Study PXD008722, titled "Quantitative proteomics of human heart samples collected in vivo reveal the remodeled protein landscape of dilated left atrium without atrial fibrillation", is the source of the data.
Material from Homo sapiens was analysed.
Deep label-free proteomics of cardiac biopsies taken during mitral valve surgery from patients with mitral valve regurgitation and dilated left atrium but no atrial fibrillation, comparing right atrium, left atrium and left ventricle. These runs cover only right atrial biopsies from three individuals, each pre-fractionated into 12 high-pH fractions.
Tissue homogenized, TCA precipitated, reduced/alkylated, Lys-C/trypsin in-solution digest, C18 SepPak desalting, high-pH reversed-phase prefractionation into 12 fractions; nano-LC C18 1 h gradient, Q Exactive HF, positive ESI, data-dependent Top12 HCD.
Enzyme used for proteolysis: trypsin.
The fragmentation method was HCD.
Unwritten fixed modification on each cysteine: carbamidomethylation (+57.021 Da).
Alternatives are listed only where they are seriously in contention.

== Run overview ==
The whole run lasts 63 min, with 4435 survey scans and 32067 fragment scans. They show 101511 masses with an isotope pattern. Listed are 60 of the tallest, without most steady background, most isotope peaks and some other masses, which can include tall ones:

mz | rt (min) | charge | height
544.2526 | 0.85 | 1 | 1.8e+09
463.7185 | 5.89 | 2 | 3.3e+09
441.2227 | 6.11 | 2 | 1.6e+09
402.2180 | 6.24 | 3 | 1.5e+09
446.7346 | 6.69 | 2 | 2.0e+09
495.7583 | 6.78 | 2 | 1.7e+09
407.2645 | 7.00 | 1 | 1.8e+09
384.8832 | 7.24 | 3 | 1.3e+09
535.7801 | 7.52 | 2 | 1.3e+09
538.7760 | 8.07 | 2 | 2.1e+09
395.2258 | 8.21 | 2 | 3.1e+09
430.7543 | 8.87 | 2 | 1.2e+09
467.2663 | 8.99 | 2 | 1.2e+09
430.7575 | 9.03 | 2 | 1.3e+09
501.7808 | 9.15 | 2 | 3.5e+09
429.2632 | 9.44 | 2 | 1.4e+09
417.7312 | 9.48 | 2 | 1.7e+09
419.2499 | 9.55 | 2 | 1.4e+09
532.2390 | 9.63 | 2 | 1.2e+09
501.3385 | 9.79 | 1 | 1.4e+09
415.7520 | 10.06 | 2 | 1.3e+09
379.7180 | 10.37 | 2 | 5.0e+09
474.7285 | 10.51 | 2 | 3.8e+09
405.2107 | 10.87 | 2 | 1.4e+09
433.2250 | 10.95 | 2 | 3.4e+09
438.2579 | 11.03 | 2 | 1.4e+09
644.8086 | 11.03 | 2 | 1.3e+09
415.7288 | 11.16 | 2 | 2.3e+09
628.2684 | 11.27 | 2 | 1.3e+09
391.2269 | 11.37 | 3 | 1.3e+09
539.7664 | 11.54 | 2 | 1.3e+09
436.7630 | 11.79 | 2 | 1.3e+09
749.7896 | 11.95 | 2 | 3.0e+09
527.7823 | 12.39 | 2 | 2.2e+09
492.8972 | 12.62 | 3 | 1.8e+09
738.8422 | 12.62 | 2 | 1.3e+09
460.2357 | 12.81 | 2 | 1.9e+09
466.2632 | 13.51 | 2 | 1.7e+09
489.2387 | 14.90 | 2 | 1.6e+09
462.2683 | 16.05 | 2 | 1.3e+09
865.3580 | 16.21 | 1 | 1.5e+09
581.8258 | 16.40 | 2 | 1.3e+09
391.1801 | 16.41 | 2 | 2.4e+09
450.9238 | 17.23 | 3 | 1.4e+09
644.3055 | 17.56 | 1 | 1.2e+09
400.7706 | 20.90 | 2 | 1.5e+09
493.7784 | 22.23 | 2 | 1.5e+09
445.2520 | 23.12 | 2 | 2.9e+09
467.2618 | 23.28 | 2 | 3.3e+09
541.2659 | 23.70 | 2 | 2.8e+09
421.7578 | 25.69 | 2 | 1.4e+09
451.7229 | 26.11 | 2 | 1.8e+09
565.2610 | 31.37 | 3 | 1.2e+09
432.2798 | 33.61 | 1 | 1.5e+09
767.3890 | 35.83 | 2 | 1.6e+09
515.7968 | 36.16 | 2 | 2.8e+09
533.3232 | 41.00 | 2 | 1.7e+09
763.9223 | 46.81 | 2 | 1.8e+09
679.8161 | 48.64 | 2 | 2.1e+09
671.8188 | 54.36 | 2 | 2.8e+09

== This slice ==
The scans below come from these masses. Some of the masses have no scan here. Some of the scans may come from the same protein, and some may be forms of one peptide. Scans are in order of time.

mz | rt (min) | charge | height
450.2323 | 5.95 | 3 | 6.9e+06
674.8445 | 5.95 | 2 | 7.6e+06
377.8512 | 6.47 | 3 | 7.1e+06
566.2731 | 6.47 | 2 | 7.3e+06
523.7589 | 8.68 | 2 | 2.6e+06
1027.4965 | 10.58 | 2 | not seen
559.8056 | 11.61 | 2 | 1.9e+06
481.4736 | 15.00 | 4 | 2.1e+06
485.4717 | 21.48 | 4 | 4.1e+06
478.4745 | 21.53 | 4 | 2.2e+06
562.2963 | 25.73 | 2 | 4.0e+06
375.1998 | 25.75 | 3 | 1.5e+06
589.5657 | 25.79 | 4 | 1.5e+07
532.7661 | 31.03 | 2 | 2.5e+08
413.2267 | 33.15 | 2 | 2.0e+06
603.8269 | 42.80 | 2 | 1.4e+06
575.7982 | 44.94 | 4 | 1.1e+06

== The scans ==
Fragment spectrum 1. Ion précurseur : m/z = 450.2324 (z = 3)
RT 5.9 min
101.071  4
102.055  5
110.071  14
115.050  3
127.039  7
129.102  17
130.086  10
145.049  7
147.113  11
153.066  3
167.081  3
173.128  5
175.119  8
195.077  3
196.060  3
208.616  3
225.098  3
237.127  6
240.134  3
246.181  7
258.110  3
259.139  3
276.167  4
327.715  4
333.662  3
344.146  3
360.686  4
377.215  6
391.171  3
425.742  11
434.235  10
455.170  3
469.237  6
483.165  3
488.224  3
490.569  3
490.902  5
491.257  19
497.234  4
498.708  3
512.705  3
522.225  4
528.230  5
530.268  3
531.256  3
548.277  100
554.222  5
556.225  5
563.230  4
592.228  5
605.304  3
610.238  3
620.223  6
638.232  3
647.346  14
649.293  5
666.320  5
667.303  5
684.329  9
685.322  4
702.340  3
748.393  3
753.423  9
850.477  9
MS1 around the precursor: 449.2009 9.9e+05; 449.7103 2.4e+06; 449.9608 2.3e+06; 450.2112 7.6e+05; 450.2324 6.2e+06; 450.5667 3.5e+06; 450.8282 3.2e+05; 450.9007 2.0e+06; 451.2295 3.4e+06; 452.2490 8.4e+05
Candidates:
1) QKQESTVGGGTTR (99%)
Source protein: Collagen alpha-1(XIV) chain (COL14A1, Q05707)
What each peak is:
a1: 101.071
immonium E: 102.055
int GG: 115.050
y1: 175.119
y4-H2O 2+: 208.616
y5-H2O 2+: 237.127
b2-NH3: 240.134
int QE: 258.110
y2-NH3: 259.139
y2: 276.167
y3: 377.215
y4: 434.235
y5: 491.257
b4-NH3: 497.234
y6-H2O: 530.268
y6-NH3: 531.256
y6: 548.277
y7: 647.346
b6-H2O: 684.329
b6: 702.340
y8: 748.393

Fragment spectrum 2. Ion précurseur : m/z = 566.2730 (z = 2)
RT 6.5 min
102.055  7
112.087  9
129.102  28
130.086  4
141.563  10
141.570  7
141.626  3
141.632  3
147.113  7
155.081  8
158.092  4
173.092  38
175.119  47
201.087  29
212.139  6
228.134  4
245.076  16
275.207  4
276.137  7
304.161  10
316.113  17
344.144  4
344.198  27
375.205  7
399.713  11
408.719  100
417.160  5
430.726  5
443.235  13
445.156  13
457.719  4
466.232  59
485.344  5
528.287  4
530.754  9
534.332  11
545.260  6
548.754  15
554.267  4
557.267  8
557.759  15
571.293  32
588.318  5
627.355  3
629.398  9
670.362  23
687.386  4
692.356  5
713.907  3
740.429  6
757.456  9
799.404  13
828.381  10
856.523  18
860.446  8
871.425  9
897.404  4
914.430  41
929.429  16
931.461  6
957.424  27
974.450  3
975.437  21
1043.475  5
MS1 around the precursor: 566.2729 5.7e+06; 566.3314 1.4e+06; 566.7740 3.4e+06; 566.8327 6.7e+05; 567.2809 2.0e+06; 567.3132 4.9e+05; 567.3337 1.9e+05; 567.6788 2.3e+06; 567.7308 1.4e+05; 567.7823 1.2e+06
Candidates:
1) AEDEVQRER (99%)
Source protein: Heat shock 70 kDa protein 1A (HSPA1A, P0DMV8)
What each peak is:
immonium E: 102.055
immonium R-NH3: 112.087
y1-NH3: 158.092
a2: 173.092
y1: 175.119
b2: 201.087
int VQ: 228.134
int ED: 245.076
y2: 304.161
b3: 316.113
int DEV: 344.144
y5 2+: 344.198
y6-H2O 2+: 399.713
y6 2+: 408.719
a4: 417.160
y3-NH3: 443.235
b4: 445.156
y7-NH3 2+: 457.719
y7 2+: 466.232
y8 2+: 530.754
precursor-H2O 2+: 557.267
precursor-NH3 2+: 557.759
y4-NH3: 571.293
y4: 588.318
y5-NH3: 670.362
y5: 687.386
y6-NH3: 799.404
b7: 828.381
y7-NH3: 914.430
a8: 929.429
y7: 931.461
b8: 957.424
y8-NH3: 1043.475
Probable second peptide in the scan: M[+15.9949]KVQGSPLKK (2+), giving y1 147.113, y2 275.207, b2 276.137, b3 375.205, y4 485.344, y6 629.398, y7 757.456, y8 856.523

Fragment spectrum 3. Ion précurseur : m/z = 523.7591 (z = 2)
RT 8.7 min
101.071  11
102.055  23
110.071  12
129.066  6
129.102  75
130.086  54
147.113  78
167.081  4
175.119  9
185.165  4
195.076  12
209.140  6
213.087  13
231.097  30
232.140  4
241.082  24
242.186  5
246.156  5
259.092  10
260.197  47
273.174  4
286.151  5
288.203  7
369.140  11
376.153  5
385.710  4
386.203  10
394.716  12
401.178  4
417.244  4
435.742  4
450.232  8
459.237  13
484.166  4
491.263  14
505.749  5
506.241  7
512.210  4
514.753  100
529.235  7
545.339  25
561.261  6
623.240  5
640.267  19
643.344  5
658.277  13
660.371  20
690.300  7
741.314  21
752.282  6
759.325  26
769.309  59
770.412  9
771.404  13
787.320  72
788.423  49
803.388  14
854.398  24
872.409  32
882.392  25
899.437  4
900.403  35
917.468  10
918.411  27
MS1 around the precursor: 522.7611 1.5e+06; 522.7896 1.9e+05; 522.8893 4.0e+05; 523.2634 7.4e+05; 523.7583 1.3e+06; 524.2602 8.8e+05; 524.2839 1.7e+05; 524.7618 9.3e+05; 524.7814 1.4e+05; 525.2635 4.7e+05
Candidates:
1) EEQDREIK (99%)
Source protein: Collagen alpha-1(XIV) chain (COL14A1, Q05707)
What each peak is:
immonium Q: 101.071
a1: 102.055
y1-H2O: 129.102
y1-NH3: 130.086
y1: 147.113
a2: 231.097
b2-H2O: 241.082
y2-H2O: 242.186
b2: 259.092
y2: 260.197
y4 2+: 273.174
int RE: 286.151
b3-H2O: 369.140
y6-H2O 2+: 385.710
y6-NH3 2+: 386.203
y6 2+: 394.716
int DRE: 401.178
y7-H2O 2+: 450.232
y7 2+: 459.237
b4-H2O: 484.166
precursor-H2O 2+: 514.753
int EQDR: 529.235
y4: 545.339
b5-H2O: 640.267
y5-NH3: 643.344
b5: 658.277
y5: 660.371
a6: 759.325
b6-H2O: 769.309
y6-H2O: 770.412
y6-NH3: 771.404
b6: 787.320
y6: 788.423
a7: 872.409
b7-H2O: 882.392
b7: 900.403
y7: 917.468

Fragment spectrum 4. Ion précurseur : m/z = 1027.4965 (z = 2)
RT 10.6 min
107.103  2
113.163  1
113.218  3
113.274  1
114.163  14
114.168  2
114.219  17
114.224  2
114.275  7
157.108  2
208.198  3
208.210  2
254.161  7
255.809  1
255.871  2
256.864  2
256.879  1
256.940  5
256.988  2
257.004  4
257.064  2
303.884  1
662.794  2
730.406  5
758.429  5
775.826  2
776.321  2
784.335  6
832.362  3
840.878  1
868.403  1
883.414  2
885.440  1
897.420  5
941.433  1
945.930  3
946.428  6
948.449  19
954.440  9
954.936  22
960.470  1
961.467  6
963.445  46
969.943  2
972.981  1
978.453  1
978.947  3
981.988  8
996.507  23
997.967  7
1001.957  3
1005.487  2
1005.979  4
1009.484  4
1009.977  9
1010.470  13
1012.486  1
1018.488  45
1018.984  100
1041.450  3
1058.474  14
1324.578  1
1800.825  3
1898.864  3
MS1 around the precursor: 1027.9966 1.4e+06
Candidates:
1) RPQGSTCRDHENELLNK (90%)
Source protein: Complement C2 (C2, P06681)
What each peak is:
b2: 254.161
b11 2+: 662.794
y6: 730.406
b13-NH3 2+: 775.826
b13-NH3 2+ isotope: 776.321
b13 2+: 784.335
b14-NH3 2+: 832.362
b14 2+: 840.878
b15 2+: 897.420
b16-NH3 2+: 945.930
b16-NH3 2+ isotope: 946.428
b16 2+: 954.440
y8: 996.507
precursor-H2O 2+: 1018.488
precursor-NH3 2+: 1018.984
b9-NH3: 1041.450
b9: 1058.474
b11: 1324.578
y15: 1800.825

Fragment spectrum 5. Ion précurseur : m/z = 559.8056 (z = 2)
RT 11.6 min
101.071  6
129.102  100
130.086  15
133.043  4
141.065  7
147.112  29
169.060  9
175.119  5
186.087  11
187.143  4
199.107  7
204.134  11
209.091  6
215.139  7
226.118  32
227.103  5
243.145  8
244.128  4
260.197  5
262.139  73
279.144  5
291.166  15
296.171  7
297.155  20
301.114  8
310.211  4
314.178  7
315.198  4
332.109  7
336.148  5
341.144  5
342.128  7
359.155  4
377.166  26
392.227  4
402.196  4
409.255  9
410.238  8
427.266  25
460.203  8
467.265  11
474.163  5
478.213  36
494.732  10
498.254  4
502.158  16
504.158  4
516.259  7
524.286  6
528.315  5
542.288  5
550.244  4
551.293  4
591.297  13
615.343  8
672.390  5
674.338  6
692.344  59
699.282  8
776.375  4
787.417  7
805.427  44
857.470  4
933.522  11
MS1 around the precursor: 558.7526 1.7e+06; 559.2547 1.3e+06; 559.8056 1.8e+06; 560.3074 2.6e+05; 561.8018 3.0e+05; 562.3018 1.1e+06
Candidates:
1) ANKITITN[+0.9840]DK (99%)
Source protein: Heat shock 70 kDa protein 1A (HSPA1A, P0DMV8) (or a close relative)
What each peak is:
y1-H2O: 129.102
y1-NH3: 130.086
y1: 147.112
b2-NH3: 169.060
b2: 186.087
int IT-CO: 187.143
int IT: 215.139
int NK: 243.145
y2-H2O: 244.128
y2: 262.139
b3-H2O: 296.171
b3-NH3: 297.155
b3: 314.178
int TN[+0.9840]D: 332.109
y3-H2O: 359.155
y3: 377.166
b4-H2O: 409.255
b4-NH3: 410.238
b4: 427.266
y4-H2O: 460.203
y8 2+: 467.265
y4: 478.213
y9 2+: 524.286
b5: 528.315
precursor-NH3 2+: 551.293
y5: 591.297
y6-H2O: 674.338
y6: 692.344
y7-H2O: 787.417
y7: 805.427
b8: 857.470
y8: 933.522

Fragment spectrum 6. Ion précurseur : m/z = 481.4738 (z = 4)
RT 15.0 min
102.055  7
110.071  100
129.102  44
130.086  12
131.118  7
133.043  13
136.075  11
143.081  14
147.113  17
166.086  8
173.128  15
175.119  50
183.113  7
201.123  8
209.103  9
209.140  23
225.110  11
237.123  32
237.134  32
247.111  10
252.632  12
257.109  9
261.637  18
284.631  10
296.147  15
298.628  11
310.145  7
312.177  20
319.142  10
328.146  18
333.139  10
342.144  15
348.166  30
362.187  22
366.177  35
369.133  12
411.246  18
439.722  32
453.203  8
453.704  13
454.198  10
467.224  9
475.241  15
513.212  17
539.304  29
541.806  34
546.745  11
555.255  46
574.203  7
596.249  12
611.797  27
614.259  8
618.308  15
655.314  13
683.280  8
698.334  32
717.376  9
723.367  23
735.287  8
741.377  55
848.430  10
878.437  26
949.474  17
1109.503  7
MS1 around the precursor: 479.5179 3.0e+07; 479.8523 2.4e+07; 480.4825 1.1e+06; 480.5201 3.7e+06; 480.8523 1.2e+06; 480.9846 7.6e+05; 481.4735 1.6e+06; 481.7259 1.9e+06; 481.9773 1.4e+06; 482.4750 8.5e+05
Candidates:
1) HVEM[+15.9949]TSLCAHW[+15.9949]QVHR (90%)
Source protein: Collagen alpha-1(XIV) chain (COL14A1, Q05707)
What each peak is:
immonium E: 102.055
immonium H: 110.071
immonium C(cam): 133.043
int SL-CO: 173.128
y1: 175.119
int SL-H2O: 183.113
int SL: 201.123
int AH: 209.103
a2: 209.140
b2: 237.134
b4 2+: 257.109
b5-H2O 2+: 298.628
y2: 312.177
b6-H2O 2+: 342.144
b3-H2O: 348.166
b3: 366.177
int CAH: 369.133
y3: 411.246
y6 2+: 439.722
y7 2+: 475.241
b4: 513.212
y4: 539.304
y8-NH3 2+: 546.745
y8 2+: 555.255
b5-H2O: 596.249
y9 2+: 611.797
b5: 614.259
y10 2+: 655.314
b6-H2O: 683.280
y5: 741.377
y6: 878.437
y7: 949.474
y8: 1109.503

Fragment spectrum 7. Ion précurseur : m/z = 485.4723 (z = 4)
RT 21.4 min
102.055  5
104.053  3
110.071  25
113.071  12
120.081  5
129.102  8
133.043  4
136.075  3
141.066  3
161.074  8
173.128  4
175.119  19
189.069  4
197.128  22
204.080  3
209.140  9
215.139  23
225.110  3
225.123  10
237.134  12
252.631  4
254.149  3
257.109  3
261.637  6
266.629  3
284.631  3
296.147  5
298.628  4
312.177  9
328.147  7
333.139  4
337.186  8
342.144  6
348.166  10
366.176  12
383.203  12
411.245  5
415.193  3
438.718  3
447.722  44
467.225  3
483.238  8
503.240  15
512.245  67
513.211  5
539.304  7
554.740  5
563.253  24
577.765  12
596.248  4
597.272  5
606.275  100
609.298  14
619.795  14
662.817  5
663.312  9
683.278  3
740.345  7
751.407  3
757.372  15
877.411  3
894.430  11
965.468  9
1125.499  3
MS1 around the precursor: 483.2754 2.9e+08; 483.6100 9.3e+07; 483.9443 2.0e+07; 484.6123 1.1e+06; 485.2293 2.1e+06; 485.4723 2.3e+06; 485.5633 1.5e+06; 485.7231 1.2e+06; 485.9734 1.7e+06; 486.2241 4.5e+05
Relative to scan 6, this peptide measures about 15.99 Da heavier. The peaks in common include that scan's b2, b3, b4, b4 2+, y1, y2, y3 and y4. Shifted by that mass, divided by the ion's charge: scan 6's y5 to 757.372, y6 to 894.430, y6 2+ to 447.722, y7 to 965.468, y7 2+ to 483.238.
Candidates:
1) HVEM[+15.9949]TSLCAHW[+31.9898]QVHR (90%)
Source protein: Collagen alpha-1(XIV) chain (COL14A1, Q05707)
What each peak is:
immonium E: 102.055
immonium M: 104.053
immonium H: 110.071
immonium C(cam): 133.043
y1: 175.119
a2: 209.140
b2: 237.134
b4 2+: 257.109
b5-H2O 2+: 298.628
y2: 312.177
b6-H2O 2+: 342.144
b3-H2O: 348.166
b3: 366.176
y3: 411.245
y6 2+: 447.722
y7 2+: 483.238
b4: 513.211
y4: 539.304
y8-NH3 2+: 554.740
y8 2+: 563.253
b5-H2O: 596.248
y9 2+: 619.795
y10 2+: 663.312
b6-H2O: 683.278
y5-NH3: 740.345
y5: 757.372
y6-NH3: 877.411
y6: 894.430
y7: 965.468
y8: 1125.499

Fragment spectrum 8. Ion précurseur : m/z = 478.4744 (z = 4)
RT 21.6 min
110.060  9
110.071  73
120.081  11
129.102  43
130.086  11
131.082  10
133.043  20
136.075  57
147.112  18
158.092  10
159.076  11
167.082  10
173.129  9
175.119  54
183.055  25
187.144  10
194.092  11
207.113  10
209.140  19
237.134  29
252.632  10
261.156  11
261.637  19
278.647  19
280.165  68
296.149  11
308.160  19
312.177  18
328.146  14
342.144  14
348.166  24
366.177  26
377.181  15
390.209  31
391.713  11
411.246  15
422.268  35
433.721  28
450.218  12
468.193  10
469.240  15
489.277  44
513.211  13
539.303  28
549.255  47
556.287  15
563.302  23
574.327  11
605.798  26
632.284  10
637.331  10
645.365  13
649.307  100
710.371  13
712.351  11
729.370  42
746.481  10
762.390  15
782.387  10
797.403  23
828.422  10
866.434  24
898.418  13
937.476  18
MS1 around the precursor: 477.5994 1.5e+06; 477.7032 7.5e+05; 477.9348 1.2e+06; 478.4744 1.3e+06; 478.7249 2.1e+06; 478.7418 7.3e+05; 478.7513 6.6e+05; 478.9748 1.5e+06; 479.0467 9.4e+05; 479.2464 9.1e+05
Compared with scan 6, this peptide measures about 12.00 Da lighter. The peaks in common include that scan's b2, b3, b4, y1, y2, y3 and y4. Moved by the same mass, divided by the ion's charge: scan 6's y5 to 729.370, y6 to 866.434, y6 2+ to 433.721, y7 to 937.476, y7 2+ to 469.240.
Candidates:
1) HVEM[+15.9949]TSLCAHW[+3.9949]QVHR (90%)
Source protein: Collagen alpha-1(XIV) chain (COL14A1, Q05707)
What each peak is:
immonium H: 110.071
immonium C(cam): 133.043
y1-NH3: 158.092
y1: 175.119
a2: 209.140
b2: 237.134
y2: 312.177
b6-H2O 2+: 342.144
b3-H2O: 348.166
b3: 366.177
y3: 411.246
y6 2+: 433.721
y7 2+: 469.240
b4: 513.211
y4: 539.303
y8 2+: 549.255
y9 2+: 605.798
y10 2+: 649.307
y5-NH3: 712.351
y5: 729.370
y6: 866.434
y7: 937.476

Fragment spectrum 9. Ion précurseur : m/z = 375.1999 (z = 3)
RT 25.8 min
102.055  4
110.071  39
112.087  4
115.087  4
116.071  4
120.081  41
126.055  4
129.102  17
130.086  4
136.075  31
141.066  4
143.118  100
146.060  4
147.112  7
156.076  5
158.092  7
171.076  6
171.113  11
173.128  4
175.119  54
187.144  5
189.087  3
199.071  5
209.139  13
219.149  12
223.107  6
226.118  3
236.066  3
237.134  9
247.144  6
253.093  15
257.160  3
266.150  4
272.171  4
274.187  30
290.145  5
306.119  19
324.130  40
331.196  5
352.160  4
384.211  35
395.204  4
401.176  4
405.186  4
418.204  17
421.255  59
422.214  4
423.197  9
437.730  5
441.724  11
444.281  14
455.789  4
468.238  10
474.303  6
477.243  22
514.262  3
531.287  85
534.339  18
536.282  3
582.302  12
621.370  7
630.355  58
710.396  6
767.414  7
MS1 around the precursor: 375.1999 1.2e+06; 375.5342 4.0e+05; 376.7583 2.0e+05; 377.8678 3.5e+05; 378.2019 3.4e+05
Candidates:
1) GLADHVLQDR (99%)
Source protein: Leucine-rich repeat-containing protein 14B (LRRC14B, A6NHZ5)
What each peak is:
immonium H: 110.071
immonium R-NH3: 112.087
a2: 143.118
y1-NH3: 158.092
b2: 171.113
y1: 175.119
int HV-CO: 209.139
int HV: 237.134
int DH: 253.093
y4 2+: 266.150
y2: 290.145
int ADH: 324.130
int DHV: 352.160
y6 2+: 384.211
y3-NH3: 401.176
y3: 418.204
int ADHV: 423.197
y7 2+: 441.724
y8-H2O 2+: 468.238
y8 2+: 477.243
y4-NH3: 514.262
y4: 531.287
y5: 630.355
y6: 767.414

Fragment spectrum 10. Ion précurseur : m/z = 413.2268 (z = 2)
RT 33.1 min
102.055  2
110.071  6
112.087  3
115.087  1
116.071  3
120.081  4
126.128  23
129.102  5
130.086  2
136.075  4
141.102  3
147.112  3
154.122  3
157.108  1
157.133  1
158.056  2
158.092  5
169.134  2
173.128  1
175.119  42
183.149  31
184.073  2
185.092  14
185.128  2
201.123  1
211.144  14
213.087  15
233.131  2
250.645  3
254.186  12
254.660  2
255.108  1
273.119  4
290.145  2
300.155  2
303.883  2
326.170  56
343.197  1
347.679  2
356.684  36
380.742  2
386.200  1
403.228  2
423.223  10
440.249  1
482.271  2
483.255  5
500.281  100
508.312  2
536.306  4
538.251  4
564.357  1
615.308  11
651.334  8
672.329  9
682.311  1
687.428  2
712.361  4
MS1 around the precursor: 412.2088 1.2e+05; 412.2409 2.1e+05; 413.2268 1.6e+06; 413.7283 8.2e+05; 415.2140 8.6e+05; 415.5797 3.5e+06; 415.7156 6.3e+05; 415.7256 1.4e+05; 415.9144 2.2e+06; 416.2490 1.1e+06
Candidates:
1) IPDPLDR (99%)
Source protein: Protein LKAAEAR1 (LKAAEAR1, Q8TD35)
What each peak is:
immonium R-NH3: 112.087
y1-H2O: 157.108
y1-NH3: 158.092
y1: 175.119
a2: 183.149
int PD-CO: 185.092
b2: 211.144
int PD: 213.087
y4 2+: 250.645
y2-NH3: 273.119
y2: 290.145
b3: 326.170
y6-H2O 2+: 347.679
y6 2+: 356.684
y3-NH3: 386.200
y3: 403.228
b4: 423.223
y4-H2O: 482.271
y4-NH3: 483.255
y4: 500.281
a5: 508.312
b5: 536.306
int PDPLD: 538.251
y5: 615.308
b6: 651.334
y6: 712.361

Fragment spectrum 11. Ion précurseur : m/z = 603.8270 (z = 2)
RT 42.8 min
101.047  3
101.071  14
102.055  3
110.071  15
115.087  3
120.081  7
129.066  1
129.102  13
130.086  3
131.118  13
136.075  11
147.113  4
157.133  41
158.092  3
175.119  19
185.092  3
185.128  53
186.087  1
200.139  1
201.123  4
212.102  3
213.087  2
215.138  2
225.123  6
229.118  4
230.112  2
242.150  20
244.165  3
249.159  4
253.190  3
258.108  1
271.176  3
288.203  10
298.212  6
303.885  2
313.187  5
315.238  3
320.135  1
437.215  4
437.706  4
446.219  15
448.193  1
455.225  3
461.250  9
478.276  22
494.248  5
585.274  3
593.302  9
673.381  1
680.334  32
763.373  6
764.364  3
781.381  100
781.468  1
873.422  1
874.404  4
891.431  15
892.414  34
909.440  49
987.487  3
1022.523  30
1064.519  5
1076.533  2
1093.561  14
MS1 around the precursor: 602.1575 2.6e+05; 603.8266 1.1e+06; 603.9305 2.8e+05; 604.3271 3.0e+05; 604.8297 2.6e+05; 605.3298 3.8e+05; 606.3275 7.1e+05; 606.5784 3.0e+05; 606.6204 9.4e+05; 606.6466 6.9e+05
Candidates:
1) LALQTSDW[+3.9949]IR (90%)
Source protein: Nicotinamide/nicotinic acid mononucleotide adenylyltransferase 3 (NMNAT3, Q96T66)
What each peak is:
immonium Q: 101.071
a2: 157.133
y1-NH3: 158.092
y1: 175.119
b2: 185.128
int QT-H2O: 212.102
int QT: 230.112
int LQ: 242.150
y2-NH3: 271.176
y2: 288.203
b3: 298.212
int ALQ: 313.187
y7-H2O 2+: 446.219
y7 2+: 455.225
y3-NH3: 461.250
y3: 478.276
y4: 593.302
y5: 680.334
y6-H2O: 763.373
y6: 781.381
y7-H2O: 891.431
y7-NH3: 892.414
y7: 909.440
y8: 1022.523
y9-NH3: 1076.533
y9: 1093.561

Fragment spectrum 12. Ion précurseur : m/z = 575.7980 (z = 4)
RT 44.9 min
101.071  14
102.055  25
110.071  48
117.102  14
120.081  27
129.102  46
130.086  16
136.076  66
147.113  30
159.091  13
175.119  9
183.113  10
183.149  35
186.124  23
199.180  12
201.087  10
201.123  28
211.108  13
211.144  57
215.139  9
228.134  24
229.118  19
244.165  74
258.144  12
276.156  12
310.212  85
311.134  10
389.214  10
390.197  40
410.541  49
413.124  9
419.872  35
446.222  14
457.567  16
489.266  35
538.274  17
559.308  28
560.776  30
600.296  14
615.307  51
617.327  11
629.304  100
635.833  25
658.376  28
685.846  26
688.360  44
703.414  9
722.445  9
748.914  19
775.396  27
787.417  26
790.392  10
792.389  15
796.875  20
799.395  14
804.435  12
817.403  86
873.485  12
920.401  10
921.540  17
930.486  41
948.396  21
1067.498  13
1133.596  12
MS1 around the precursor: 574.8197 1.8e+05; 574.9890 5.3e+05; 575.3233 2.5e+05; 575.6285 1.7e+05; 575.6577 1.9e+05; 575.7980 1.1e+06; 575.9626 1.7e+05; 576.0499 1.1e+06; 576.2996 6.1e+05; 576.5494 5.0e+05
Candidates: unassigned
A peptide near this m/z would explain some peaks: FKEVAEAYEVLSDPK (3+), giving y1 147.113, y2 244.165, y4 446.222, y5 559.308, y6 658.376, b7 775.396, y7 787.417, b9 1067.498

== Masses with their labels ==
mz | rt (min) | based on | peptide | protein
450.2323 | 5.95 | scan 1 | QKQESTVGGGTTR | COL14A1
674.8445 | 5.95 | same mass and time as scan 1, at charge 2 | QKQESTVGGGTTR | COL14A1
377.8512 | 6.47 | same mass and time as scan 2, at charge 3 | AEDEVQRER | HSPA1A
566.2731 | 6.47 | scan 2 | AEDEVQRER | HSPA1A
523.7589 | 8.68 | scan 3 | EEQDREIK | COL14A1
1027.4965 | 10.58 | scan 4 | RPQGSTCRDHENELLNK | C2
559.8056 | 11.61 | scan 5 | ANKITITN[+0.9840]DK | HSPA1A (or a close relative)
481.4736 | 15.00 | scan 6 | HVEM[+15.9949]TSLCAHW[+15.9949]QVHR | COL14A1
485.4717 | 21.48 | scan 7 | HVEM[+15.9949]TSLCAHW[+31.9898]QVHR | COL14A1
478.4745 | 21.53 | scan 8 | HVEM[+15.9949]TSLCAHW[+3.9949]QVHR | COL14A1
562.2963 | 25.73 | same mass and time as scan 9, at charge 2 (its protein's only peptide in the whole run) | GLADHVLQDR | LRRC14B (rests on one peptide)
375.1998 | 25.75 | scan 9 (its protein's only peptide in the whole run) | GLADHVLQDR | LRRC14B (rests on one peptide)
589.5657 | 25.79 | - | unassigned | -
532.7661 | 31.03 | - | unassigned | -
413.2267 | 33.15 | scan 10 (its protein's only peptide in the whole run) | IPDPLDR | LKAAEAR1 (rests on one peptide)
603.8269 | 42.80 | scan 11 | LALQTSDW[+3.9949]IR | NMNAT3
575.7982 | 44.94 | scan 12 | unassigned | -

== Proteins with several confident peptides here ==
- Scans 1, 3, 6, 7 and 8: 3 peptides of Collagen alpha-1(XIV) chain (COL14A1, Q05707). These scans cover residues 339-346, 929-943 and 959-971 of its 1796 residues.
- Scans 2 and 5: 2 peptides of Heat shock 70 kDa protein 1A (HSPA1A, P0DMV8). These scans cover residues 498-507 and 527-535 of its 641 residues. 1 of the peptides could also come from a close relative.